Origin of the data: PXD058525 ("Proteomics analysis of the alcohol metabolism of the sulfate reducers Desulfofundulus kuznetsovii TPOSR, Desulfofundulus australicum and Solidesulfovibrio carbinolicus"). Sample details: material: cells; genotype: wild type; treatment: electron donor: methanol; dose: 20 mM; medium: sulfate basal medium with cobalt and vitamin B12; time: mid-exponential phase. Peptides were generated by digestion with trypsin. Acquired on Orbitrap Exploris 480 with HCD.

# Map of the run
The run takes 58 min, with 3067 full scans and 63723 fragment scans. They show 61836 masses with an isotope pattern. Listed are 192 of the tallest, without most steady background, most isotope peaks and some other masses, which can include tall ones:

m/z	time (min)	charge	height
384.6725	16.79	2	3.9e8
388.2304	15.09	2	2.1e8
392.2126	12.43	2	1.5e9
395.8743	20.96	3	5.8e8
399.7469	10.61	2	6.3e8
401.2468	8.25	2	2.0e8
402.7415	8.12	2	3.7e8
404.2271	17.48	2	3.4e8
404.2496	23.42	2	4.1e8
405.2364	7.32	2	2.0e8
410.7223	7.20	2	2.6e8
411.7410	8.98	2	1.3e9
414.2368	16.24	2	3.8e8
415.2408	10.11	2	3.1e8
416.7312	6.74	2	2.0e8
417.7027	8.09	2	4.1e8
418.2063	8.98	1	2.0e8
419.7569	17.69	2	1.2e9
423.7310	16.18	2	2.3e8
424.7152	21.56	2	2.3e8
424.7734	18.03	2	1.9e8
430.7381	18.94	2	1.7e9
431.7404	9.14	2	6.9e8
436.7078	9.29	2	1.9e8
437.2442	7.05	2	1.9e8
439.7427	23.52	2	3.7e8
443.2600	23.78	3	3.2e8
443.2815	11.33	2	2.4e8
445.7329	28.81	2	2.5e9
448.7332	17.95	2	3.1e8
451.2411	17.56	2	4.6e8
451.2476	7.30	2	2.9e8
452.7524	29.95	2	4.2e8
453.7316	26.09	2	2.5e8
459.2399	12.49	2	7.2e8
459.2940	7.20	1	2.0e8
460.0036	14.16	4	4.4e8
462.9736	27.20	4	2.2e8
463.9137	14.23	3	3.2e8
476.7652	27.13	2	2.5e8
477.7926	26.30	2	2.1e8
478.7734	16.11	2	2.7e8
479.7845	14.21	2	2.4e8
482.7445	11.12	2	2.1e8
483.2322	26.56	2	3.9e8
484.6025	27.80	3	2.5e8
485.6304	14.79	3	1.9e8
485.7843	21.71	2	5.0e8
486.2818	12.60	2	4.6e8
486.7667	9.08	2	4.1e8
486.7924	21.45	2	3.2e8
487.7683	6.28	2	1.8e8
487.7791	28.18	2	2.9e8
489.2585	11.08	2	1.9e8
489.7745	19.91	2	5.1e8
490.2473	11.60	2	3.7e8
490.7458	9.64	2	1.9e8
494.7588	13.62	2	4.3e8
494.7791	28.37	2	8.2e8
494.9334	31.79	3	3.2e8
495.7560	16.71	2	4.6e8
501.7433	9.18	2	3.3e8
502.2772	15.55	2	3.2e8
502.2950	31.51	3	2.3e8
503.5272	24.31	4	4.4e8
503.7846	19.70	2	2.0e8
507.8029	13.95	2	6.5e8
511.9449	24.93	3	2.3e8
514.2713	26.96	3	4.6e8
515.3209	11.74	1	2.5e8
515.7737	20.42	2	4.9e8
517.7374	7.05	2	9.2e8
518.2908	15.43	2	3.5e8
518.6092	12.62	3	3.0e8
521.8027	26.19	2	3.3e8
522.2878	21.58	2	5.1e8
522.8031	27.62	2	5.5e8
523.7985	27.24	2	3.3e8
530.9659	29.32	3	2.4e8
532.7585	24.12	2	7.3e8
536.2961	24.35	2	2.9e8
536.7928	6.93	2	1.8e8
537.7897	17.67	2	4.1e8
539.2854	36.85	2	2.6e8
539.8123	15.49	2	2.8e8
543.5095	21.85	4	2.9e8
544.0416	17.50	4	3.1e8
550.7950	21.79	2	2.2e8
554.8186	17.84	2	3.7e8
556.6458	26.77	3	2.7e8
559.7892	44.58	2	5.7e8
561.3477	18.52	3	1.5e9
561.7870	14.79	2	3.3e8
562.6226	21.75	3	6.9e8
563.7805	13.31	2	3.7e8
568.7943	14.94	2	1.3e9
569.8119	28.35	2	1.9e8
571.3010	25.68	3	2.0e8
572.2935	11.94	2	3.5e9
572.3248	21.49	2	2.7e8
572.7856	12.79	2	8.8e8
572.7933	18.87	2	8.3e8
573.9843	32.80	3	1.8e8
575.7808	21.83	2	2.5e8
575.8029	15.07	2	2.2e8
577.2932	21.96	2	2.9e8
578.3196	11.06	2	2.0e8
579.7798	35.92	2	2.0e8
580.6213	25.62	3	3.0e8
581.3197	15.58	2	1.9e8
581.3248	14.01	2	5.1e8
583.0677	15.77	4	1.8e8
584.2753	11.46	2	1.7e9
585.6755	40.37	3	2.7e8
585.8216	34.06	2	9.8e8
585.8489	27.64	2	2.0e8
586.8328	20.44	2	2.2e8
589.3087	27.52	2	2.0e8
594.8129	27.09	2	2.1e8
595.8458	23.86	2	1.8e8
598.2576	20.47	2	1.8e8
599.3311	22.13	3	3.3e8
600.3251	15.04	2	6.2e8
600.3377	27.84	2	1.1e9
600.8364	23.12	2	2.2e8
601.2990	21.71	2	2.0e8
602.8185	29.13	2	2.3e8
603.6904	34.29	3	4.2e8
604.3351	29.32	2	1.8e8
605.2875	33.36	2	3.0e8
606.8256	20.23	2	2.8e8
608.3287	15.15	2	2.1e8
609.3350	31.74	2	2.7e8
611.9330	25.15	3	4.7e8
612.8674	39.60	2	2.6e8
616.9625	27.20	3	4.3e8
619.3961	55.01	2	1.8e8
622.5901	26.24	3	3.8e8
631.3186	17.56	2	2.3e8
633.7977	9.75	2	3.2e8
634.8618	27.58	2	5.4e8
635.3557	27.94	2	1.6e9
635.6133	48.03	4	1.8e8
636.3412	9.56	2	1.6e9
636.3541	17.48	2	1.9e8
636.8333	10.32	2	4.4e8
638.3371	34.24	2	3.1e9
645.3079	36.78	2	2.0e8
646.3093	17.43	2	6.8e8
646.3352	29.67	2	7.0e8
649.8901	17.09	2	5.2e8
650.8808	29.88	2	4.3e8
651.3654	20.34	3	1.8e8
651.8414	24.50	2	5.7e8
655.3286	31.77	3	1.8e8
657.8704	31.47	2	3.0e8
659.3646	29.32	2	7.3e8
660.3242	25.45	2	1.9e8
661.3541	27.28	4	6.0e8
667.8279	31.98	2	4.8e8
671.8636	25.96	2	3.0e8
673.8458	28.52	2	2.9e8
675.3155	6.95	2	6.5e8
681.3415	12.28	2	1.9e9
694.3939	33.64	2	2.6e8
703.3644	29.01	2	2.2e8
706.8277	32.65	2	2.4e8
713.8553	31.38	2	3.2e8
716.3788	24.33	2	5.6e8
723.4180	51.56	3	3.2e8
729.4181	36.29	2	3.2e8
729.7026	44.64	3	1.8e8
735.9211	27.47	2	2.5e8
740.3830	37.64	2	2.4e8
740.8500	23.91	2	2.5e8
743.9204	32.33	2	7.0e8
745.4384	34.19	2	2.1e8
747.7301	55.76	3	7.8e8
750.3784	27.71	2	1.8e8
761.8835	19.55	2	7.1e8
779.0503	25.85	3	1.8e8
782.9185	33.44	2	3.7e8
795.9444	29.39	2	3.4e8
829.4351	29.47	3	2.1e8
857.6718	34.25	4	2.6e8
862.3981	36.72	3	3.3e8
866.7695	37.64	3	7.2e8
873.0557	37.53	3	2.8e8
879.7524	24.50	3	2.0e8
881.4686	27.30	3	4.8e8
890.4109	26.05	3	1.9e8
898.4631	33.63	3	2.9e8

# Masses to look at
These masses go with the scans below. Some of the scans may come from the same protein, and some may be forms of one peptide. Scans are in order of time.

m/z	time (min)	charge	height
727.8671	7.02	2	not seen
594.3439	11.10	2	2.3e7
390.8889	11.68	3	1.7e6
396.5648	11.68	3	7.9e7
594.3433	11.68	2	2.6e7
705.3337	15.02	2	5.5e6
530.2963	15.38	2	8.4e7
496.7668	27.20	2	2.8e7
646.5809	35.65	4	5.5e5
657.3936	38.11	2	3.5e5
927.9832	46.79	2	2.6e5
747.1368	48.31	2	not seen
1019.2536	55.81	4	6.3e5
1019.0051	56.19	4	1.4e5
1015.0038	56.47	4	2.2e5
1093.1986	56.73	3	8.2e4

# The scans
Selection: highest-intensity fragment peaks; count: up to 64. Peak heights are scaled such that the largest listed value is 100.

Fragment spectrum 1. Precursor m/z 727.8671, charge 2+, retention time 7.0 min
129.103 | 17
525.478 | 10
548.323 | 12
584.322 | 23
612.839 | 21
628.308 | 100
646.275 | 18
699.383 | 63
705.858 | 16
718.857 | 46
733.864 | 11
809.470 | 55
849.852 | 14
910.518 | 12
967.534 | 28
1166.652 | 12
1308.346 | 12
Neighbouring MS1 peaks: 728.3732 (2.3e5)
Peak identities:
y5	584.322
y7 +PK	809.470
y8 +T	910.518
y9 +G	967.534
y10(2+) +K	548.323
y11(2+) +E	612.839
b6	646.275
prec-18(2+)	718.857
Putative peptide: DDEKGTPKPNPTR - 99%

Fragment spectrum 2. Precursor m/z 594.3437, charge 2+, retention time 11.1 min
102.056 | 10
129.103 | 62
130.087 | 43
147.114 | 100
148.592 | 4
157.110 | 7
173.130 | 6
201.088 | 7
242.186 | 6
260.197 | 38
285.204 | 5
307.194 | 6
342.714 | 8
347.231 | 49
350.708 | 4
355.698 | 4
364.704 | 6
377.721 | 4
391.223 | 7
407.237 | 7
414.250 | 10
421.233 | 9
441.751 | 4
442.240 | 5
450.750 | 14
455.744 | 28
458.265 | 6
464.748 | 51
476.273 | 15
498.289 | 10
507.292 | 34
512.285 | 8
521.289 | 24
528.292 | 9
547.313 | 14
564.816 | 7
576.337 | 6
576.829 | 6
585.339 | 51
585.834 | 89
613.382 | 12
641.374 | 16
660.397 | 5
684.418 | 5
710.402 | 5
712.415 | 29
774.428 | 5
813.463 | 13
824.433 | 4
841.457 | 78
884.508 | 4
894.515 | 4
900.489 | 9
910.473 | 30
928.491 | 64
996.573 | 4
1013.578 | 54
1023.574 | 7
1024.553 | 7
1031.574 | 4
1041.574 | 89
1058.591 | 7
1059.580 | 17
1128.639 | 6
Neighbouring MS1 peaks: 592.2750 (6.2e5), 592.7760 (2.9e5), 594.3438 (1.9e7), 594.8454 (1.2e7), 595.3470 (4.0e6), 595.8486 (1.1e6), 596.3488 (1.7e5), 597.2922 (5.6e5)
Peak identities:
y1 +K	147.114
y2 +L	260.197
y3 +S	347.231
y4 +E	476.273
y5 +A	547.313
y6 +I	660.397
y7 +N	774.428
y9 +KE	1031.574
b2 +RK	285.204
b3 +E	414.250
b4 +N	528.292
b5 +I	641.374
b6 +A	712.415
b7 +E	841.457
b7(2+)	421.233
b8 +S	928.491
b8(2+)	464.748
b9 +L	1041.574
b9(2+)	521.289
y1-18	129.103
y1-17	130.087
y2-18	242.186
y4-18	458.265
y9-18	1013.578
y9-18(2+)	507.292
b7-17	824.433
b8-18	910.473
b8-18(2+)	455.744
b9-18	1023.574
b9-17	1024.553
b9-18(2+)	512.285
a5	613.382
a6	684.418
a7	813.463
a8	900.489
prec-18(2+)	585.339
prec-17(2+)	585.834
int(AE)	201.088
imm E	102.056
Putative peptide: RKENIAESLK - 99%

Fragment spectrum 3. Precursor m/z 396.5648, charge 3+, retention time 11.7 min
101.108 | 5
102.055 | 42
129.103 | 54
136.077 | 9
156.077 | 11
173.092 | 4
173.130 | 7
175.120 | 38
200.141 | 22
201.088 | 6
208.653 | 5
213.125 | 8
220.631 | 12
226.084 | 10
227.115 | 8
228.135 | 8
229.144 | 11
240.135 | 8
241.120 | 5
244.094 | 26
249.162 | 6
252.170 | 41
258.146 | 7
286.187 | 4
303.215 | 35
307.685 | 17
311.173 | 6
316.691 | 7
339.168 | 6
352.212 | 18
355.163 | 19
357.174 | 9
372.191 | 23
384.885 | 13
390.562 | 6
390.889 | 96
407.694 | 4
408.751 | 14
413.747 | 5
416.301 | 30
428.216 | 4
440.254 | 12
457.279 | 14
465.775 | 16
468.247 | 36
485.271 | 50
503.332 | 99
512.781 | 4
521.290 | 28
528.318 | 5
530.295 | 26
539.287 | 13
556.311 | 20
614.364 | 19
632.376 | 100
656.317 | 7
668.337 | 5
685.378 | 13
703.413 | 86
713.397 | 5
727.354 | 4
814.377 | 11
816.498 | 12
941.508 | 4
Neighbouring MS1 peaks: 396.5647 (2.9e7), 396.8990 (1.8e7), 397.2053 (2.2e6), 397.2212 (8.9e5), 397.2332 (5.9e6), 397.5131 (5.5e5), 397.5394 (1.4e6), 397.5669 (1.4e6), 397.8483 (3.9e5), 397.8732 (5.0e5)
Peak identities:
y1 +R	175.120
y2 +K	303.215
y3 +L	416.301
y3(2+)	208.653
y4 +S	503.332
y4(2+)	252.170
y5 +E	632.376
y5(2+)	316.691
y6 +A	703.413
y6(2+)	352.212
y7 +I	816.498
y7(2+)	408.751
y8(2+) +N	465.775
y9(2+) +E	530.295
b2 +KE	258.146
b3 +N	372.191
b4 +I	485.271
b5 +A	556.311
y2-17	286.187
y3-17(2+)	200.141
y5-18	614.364
y5-18(2+)	307.685
y9-18(2+)	521.290
b2-18	240.135
b2-17	241.120
b3-17	355.163
b4-17	468.247
b5-17	539.287
a1	101.108
a4	457.279
a5	528.318
prec-18(3+)	390.562
prec-17(3+)	390.889
int(AE-28)	173.092
int(AE)	201.088
int(EN-18)	226.084
int(NI)	228.135
int(EN)	244.094
int(ENIA)	428.216
imm E	102.055
Putative peptide: KENIAESLKR - 99%

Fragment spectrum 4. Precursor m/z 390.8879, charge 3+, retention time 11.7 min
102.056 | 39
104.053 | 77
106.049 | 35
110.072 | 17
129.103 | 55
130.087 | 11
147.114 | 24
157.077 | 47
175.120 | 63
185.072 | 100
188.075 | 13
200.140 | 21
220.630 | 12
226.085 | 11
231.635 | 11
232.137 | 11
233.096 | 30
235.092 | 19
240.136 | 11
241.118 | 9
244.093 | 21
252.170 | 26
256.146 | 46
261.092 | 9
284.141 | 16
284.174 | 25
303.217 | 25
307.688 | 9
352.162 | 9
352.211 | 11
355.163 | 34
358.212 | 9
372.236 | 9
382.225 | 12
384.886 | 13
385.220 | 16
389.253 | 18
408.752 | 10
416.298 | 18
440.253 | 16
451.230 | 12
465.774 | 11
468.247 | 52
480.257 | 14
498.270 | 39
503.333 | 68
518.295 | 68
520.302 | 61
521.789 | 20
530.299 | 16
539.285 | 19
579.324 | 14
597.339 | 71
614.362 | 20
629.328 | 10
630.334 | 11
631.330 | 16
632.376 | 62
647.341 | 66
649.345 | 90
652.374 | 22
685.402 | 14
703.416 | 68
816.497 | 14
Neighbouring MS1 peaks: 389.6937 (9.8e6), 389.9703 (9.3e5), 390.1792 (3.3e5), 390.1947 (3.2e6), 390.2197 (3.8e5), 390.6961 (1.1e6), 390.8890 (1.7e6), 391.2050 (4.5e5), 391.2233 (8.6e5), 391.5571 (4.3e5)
Peak identities: -
Putative peptide: unknown

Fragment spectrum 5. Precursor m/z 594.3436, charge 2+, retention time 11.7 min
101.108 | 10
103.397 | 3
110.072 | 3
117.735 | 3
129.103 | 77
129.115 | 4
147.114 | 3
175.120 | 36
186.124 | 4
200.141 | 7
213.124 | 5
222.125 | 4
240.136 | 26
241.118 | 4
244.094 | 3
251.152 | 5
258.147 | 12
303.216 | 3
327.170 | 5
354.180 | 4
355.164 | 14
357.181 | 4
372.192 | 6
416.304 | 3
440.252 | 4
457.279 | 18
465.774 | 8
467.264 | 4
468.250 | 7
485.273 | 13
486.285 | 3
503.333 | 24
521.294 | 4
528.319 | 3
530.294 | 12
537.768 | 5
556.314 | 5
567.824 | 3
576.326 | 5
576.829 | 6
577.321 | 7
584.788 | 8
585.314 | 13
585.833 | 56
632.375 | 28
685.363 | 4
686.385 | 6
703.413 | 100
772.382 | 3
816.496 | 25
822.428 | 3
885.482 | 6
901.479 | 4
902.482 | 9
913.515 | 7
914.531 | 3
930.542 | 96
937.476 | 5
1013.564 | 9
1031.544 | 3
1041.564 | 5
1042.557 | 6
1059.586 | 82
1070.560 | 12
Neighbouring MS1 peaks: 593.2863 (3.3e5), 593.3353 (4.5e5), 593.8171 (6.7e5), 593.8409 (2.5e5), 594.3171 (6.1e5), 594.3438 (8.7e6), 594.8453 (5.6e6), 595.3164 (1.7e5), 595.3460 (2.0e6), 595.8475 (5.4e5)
Same neutral mass as scan 3, in a different charge state and at about the same time. The peaks in common include scan 3's y2, y3, y4, y5, y6, y7, y8(2+) and y9(2+).
Peak identities:
y1 +R	175.120
y2 +K	303.216
y3 +L	416.304
y4 +S	503.333
y5 +E	632.375
y6 +A	703.413
y7 +I	816.496
y8 +N	930.542
y8(2+)	465.774
y9 +E	1059.586
y9(2+)	530.294
b2 +KE	258.147
b3 +N	372.192
b4 +I	485.273
b5 +A	556.314
b6 +E	685.363
b7 +S	772.382
b8 +L	885.482
b9 +K	1013.564
y6-17	686.385
y8-17	913.515
y9-18	1041.564
y9-17	1042.557
y9-18(2+)	521.294
b2-18	240.136
b2-17	241.118
b3-18	354.180
b3-17	355.164
b4-18	467.264
b4-17	468.250
a1	101.108
a4	457.279
a5	528.319
prec-17(2+)	585.833
int(EN)	244.094
int(ENI)	357.181
imm R	129.115
Putative peptide: KENIAESLKR - 99%

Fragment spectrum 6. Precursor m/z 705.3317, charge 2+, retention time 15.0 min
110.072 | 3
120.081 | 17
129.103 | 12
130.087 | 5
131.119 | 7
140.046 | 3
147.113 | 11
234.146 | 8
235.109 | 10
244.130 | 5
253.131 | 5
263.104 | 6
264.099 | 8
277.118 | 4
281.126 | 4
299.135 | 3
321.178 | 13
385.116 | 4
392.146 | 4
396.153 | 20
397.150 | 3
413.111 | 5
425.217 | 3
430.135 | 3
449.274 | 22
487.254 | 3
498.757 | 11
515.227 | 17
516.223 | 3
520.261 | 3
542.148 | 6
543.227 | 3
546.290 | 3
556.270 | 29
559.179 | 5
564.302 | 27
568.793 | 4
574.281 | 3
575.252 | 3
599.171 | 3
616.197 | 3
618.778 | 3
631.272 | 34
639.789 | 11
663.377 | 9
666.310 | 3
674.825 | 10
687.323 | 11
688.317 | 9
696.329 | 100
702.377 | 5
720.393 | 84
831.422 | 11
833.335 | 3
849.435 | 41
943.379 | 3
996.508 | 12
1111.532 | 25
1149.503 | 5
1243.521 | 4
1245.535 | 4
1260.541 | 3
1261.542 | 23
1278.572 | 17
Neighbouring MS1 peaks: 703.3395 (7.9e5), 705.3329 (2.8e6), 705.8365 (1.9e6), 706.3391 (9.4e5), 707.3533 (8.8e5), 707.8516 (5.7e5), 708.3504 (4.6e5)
Peak identities: -
Putative peptide: none found

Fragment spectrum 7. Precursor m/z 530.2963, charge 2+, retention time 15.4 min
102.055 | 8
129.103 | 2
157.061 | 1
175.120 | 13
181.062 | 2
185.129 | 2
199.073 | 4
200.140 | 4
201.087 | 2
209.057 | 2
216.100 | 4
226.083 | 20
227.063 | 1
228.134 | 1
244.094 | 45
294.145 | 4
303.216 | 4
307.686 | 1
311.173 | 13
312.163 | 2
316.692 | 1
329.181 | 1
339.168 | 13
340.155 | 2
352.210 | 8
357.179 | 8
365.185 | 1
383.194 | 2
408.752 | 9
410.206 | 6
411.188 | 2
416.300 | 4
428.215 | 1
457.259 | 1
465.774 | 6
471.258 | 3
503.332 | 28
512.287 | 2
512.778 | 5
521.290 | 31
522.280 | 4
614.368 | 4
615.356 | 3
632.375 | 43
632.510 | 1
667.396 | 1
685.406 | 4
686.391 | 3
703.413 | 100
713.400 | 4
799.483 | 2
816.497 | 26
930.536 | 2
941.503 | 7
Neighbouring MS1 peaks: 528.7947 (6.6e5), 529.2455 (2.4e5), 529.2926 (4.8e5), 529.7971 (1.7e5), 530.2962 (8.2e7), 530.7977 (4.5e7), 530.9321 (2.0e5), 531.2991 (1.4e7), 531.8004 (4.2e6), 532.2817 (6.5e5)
Compared with scan 3, the neutral mass is about 128.09 Da lighter. The peaks in common include that scan's y4, y5, y5(2+), y6, y6(2+), y7, y7(2+) and y8(2+). Moved by the same mass: scan 3's b3 to 244.094 (b2 here), b4 to 357.179 (b3 here), b5 to 428.215 (b4 here).
Peak identities:
y1 +R	175.120
y2 +K	303.216
y3 +L	416.300
y4 +S	503.332
y5 +E	632.375
y5(2+)	316.692
y6 +A	703.413
y6(2+)	352.210
y7 +I	816.497
y7(2+)	408.752
y8 +N	930.536
y8(2+)	465.774
b2 +EN	244.094
b3 +I	357.179
b4 +A	428.215
y5-18	614.368
y5-18(2+)	307.686
y6-18	685.406
y6-17	686.391
y8-17(2+)	457.259
b2-18	226.083
b3-18	339.168
b3-17	340.155
b4-18	410.206
b4-17	411.188
a1	102.055
a2	216.100
a3	329.181
prec-18(2+)	521.290
int(IA)	185.129
int(NI-28)	200.140
int(AE)	201.087
int(NI)	228.134
Putative peptide: ENIAESLKR - 99%

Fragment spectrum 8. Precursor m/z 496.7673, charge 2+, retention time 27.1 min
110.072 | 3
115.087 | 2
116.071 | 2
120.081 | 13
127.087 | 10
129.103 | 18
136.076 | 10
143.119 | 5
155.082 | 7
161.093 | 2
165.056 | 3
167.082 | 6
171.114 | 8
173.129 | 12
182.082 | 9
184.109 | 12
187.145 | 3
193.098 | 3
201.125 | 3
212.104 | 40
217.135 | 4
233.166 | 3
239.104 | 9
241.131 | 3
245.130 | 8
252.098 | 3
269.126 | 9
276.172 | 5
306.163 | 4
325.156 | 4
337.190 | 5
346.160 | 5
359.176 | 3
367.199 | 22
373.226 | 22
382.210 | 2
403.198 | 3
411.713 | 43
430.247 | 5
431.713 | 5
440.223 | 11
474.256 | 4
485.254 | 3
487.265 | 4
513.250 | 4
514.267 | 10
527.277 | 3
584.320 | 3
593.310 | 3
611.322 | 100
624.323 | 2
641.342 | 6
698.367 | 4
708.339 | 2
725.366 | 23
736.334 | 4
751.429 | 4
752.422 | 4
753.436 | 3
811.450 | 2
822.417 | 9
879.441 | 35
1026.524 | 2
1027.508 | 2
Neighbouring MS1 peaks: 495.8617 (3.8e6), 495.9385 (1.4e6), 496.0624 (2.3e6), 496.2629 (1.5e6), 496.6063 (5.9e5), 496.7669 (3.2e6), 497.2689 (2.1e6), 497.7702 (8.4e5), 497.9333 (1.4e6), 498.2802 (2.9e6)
Peak identities:
y1 +Y	182.082
y2 +G	239.104
y3 +K	367.199
y4 +F	514.267
y5 +P	611.322
y5(2+)	306.163
y6 +N	725.366
y7 +P	822.417
y7(2+)	411.713
y8 +G	879.441
y8(2+)	440.223
b2 +IG	171.114
b4 +PN	382.210
b8	811.450
y6-17	708.339
y7-17(2+)	403.198
y8-17(2+)	431.713
a2	143.119
int(GP-28)	127.087
int(GP)	155.082
int(PN-28)	184.109
int(PN)	212.104
int(PF-28)	217.135
int(PF)	245.130
int(GPN)	269.126
int(FK)	276.172
int(NPF)	359.176
int(PFK)	373.226
int(PFKG)	430.247
int(NPFK)	487.265
int(PNPFK)	584.320
int(PNPFKG)	641.342
imm F	120.081
imm Y	136.076
Putative peptide: IGPNPFKGY - 99%

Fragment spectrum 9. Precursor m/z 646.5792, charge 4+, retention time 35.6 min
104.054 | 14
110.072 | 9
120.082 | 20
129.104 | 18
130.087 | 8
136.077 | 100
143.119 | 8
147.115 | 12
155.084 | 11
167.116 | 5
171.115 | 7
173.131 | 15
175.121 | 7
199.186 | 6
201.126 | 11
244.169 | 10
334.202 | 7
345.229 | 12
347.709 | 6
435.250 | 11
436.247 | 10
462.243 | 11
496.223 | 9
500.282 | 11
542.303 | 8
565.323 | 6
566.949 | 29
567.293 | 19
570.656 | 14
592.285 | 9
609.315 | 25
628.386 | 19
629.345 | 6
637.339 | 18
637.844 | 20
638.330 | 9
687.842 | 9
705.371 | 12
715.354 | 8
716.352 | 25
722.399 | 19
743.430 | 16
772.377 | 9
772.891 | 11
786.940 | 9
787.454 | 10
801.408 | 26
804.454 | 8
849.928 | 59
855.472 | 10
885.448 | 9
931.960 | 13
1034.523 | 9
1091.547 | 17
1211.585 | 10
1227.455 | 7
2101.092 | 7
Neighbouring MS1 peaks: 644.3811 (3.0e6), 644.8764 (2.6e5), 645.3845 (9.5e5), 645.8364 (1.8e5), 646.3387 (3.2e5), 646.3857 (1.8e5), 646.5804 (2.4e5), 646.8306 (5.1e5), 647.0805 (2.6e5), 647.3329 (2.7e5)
Peak identities: -
Putative peptide: unknown

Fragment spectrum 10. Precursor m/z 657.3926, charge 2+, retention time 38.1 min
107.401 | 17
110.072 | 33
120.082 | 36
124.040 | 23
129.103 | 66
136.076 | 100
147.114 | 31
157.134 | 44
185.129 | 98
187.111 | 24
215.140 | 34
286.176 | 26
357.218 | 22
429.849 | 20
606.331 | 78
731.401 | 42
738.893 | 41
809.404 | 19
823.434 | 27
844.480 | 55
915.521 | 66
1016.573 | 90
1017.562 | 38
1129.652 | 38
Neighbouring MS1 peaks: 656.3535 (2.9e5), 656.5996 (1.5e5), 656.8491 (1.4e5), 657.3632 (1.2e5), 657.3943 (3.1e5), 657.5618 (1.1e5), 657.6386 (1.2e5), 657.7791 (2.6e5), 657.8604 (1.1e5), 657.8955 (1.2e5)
Peak identities:
y1 +K	147.114
y6	731.401
y7 +I	844.480
y8 +A	915.521
y9 +T	1016.573
y10 +L	1129.652
b2 +IA	185.129
y1-18	129.103
y3-18	357.218
a2	157.134
int(LT)	215.140
int(ALT)	286.176
Putative peptide: IALTAIQDLVEK - 99%

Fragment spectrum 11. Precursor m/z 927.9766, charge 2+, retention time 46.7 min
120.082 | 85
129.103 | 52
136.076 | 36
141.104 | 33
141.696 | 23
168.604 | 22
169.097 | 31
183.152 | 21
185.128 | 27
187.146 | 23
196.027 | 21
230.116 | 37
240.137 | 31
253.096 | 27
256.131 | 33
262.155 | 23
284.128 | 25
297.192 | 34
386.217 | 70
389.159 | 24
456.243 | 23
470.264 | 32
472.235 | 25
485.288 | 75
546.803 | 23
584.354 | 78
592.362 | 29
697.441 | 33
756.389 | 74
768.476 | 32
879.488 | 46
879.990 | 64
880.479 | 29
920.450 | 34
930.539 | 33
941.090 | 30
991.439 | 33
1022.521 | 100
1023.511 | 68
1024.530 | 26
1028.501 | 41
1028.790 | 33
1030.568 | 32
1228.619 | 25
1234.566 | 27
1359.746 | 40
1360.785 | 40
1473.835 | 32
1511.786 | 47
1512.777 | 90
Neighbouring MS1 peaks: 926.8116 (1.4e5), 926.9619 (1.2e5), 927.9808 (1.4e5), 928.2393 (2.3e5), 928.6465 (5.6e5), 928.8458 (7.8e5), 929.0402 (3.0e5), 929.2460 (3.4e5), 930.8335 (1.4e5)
Peak identities: -
Putative peptide: none found

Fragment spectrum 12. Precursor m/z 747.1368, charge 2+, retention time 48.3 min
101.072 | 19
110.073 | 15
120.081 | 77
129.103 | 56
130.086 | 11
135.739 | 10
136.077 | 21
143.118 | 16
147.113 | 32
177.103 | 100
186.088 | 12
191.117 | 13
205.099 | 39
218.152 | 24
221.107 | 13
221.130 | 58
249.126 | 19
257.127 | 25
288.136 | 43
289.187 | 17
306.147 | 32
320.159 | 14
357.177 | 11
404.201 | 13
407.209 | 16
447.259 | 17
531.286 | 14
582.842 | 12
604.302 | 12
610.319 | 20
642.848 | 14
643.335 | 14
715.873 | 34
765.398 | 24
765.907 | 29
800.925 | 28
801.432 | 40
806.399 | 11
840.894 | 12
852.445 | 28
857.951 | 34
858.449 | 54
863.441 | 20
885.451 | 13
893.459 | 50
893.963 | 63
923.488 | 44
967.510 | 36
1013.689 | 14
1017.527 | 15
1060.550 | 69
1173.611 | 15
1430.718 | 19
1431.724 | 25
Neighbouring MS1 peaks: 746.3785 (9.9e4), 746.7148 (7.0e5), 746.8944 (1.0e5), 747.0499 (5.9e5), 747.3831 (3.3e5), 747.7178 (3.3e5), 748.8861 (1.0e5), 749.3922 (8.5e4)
Peak identities: -
Putative peptide: no peptide assigned
Some peaks fit a peptide that may have been co-isolated: GFTFANAVEQLHAELYSAAAK [z=3] - y1 147.113, b2 205.099, y2 218.152, y3 289.187, b3 306.147, y5 447.259, y6 610.319, y8 852.445, y9 923.488, y13 1430.718

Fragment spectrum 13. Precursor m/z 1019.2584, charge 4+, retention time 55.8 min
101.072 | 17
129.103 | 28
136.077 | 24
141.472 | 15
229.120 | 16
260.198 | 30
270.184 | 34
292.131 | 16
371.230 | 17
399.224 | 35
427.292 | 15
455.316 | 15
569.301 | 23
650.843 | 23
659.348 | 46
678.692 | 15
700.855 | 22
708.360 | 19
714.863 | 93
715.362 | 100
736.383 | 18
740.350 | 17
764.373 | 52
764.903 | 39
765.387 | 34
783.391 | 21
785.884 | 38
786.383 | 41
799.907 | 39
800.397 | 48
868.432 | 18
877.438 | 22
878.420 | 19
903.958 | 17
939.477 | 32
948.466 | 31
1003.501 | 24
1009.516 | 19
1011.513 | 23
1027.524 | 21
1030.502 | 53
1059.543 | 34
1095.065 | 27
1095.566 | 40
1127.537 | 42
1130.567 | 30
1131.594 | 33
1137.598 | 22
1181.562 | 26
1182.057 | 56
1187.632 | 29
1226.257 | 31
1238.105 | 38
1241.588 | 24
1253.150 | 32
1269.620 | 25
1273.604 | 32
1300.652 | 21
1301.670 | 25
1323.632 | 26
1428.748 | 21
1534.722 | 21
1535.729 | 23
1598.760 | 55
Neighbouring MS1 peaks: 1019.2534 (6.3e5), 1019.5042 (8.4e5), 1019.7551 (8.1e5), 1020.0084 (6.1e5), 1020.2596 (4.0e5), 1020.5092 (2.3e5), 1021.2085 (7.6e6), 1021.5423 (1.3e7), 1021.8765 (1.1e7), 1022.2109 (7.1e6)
Peak identities:
y2 +LK	260.198
y6	736.383
y8 +QF	1011.513
y21(2+)	1273.604
b3 +LGV	270.184
b4 +E	399.224
b9	1009.516
b10 +Q	1137.598
b10(2+)	569.301
b11 +Y	1300.652
b11(2+)	650.843
b12(2+) +Q	714.863
b14(2+) +VA	799.907
b20(2+)	1181.562
b21(2+) +I	1238.105
y1-18	129.103
a4	371.230
imm Q	101.072
imm Y	136.077
b12(2+) iso1	715.362
b20(2+) iso1	1182.057
Putative peptide: LGVEPERVEQYQVAIDEYDKIPDM[Oxidation]IDQFMDMVLK as its M+1 isotope - 80%; or other - 20%

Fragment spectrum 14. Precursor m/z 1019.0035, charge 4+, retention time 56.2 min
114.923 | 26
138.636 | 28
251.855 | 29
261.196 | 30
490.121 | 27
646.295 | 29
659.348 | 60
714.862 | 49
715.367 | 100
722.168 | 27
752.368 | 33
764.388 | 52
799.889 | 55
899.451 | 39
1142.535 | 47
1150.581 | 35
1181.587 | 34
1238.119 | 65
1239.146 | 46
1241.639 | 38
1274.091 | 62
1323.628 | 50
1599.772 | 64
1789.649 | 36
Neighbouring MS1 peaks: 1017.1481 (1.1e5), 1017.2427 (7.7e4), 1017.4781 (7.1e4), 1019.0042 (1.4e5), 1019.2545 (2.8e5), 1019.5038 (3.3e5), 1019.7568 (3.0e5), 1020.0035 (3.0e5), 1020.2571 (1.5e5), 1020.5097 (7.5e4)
Peak identities:
y6	752.368
y7 +F	899.451
y9 +DQ	1142.535
b12(2+)	714.862
b13(2+) +V	764.388
b20(2+)	1181.587
b21(2+) +I	1238.119
Putative peptide: LGVEPERVEQYQVAIDEYDKIPDMIDQFMDM[Oxidation]VLK - 45%; or LGVEPERVEQYQVAIDEYDKIPDMIDQFM[Oxidation]DMVLK - 15%; or other - 40%

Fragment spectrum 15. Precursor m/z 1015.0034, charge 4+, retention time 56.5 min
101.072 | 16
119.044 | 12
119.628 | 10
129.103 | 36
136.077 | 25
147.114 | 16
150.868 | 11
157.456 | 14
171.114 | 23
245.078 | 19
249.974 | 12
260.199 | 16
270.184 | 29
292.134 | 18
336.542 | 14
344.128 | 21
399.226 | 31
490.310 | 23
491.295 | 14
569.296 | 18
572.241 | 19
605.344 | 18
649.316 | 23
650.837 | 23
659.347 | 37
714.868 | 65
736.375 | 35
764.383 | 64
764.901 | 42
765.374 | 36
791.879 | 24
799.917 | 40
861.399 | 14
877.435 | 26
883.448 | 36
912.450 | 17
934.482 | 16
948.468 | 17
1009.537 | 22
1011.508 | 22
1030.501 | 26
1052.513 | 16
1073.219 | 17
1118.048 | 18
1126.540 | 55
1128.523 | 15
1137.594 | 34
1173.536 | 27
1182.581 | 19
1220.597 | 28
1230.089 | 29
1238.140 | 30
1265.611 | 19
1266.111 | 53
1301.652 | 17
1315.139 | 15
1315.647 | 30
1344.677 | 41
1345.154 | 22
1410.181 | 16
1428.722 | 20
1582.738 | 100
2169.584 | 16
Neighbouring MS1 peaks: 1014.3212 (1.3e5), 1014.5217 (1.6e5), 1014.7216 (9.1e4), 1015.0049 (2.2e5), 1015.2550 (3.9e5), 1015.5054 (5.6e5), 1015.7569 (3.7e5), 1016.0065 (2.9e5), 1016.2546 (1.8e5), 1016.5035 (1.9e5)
Peak identities:
y1 +K	147.114
y2 +L	260.199
y4 +MV	490.310
y5 +D	605.344
y6 +M	736.375
y7 +F	883.448
y8 +Q	1011.508
y9 +D	1126.540
y13	1582.738
y13(2+)	791.879
y15(2+) +KI	912.450
y19(2+)	1173.536
y20(2+) +I	1230.089
y21(2+) +A	1265.611
y22(2+) +V	1315.139
b2 +LG	171.114
b3 +V	270.184
b4 +E	399.226
b9	1009.537
b10 +Q	1137.594
b10(2+)	569.296
b11(2+) +Y	650.837
b12 +Q	1428.722
b12(2+)	714.868
b13(2+) +V	764.383
b14(2+) +A	799.917
b21(2+)	1238.140
y1-18	129.103
int(DE)	245.078
int(PDM)	344.128
int(PDMID)	572.241
imm Q	101.072
imm Y	136.077
y21(2+) iso1	1266.111
y22(2+) iso1	1315.647
Putative peptide: LGVEPERVEQYQVAIDEYDKIPDMIDQFMDMVLK - 99%

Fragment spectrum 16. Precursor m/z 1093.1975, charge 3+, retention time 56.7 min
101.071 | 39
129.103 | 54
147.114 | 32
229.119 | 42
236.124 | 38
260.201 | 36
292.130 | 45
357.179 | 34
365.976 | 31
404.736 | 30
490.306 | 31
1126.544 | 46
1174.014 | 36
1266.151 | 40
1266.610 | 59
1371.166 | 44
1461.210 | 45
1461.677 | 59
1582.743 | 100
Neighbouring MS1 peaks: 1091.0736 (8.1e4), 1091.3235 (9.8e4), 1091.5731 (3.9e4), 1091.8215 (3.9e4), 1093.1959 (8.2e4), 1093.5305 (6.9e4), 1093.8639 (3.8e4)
Peak identities:
y1 +K	147.114
y2 +L	260.201
y4 +MV	490.306
y9	1126.544
y13	1582.743
b2 +VE	229.119
b3 +Q	357.179
y1-18	129.103
imm Q	101.071
Putative peptide: VEQYQVAIDEYDKIPDMIDQFMDMVLK as its M+1 isotope - 85%; or other - 15%

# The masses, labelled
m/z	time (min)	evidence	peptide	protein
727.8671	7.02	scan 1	DDEKGTPKPNPTR	Heterodisulfide reductase subunit A (A0A4P6HU23)
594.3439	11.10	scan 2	RKENIAESLK	Heterodisulfide reductase subunit A (A0A4P6HU23)
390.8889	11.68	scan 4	unknown	-
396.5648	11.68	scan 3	KENIAESLKR	Heterodisulfide reductase subunit A (A0A4P6HU23)
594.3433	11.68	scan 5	KENIAESLKR	Heterodisulfide reductase subunit A (A0A4P6HU23)
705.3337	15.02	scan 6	unknown	-
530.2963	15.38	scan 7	ENIAESLKR	Heterodisulfide reductase subunit A (A0A4P6HU23)
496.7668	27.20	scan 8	IGPNPFKGY	Heterodisulfide reductase subunit A (A0A4P6HU23)
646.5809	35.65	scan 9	unknown	-
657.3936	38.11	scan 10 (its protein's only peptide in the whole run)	IALTAIQDLVEK	Uncharacterized conserved protein YloU, alkaline shock protein (Asp23) family (A0A1M5AH31) (rests on one peptide)
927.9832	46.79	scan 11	unknown	-
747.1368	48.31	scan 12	unknown	-
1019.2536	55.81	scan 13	LGVEPERVEQYQVAIDEYDKIPDM[Oxidation]IDQFMDMVLK as its M+1 isotope (uncertain)	Heterodisulfide reductase subunit A (A0A4P6HU23), if the peptide is right
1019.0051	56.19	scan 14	LGVEPERVEQYQVAIDEYDKIPDMIDQFMDM[Oxidation]VLK (only a guess)	Heterodisulfide reductase subunit A (A0A4P6HU23), if the peptide is right
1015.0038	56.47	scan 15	LGVEPERVEQYQVAIDEYDKIPDMIDQFMDMVLK	Heterodisulfide reductase subunit A (A0A4P6HU23)
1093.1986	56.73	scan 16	VEQYQVAIDEYDKIPDMIDQFMDMVLK as its M+1 isotope	Heterodisulfide reductase subunit A (A0A4P6HU23)

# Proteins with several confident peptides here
- Scans 1, 2, 3, 5, 7, 8, 15 and 16: 7 peptides of Heterodisulfide reductase subunit A (C3Y92_17695, A0A4P6HU23, Solidesulfovibrio carbinolicus). These scans cover residues 573-585 and 710-763 of its 763 residues. Scans 13 and 14 may belong here too.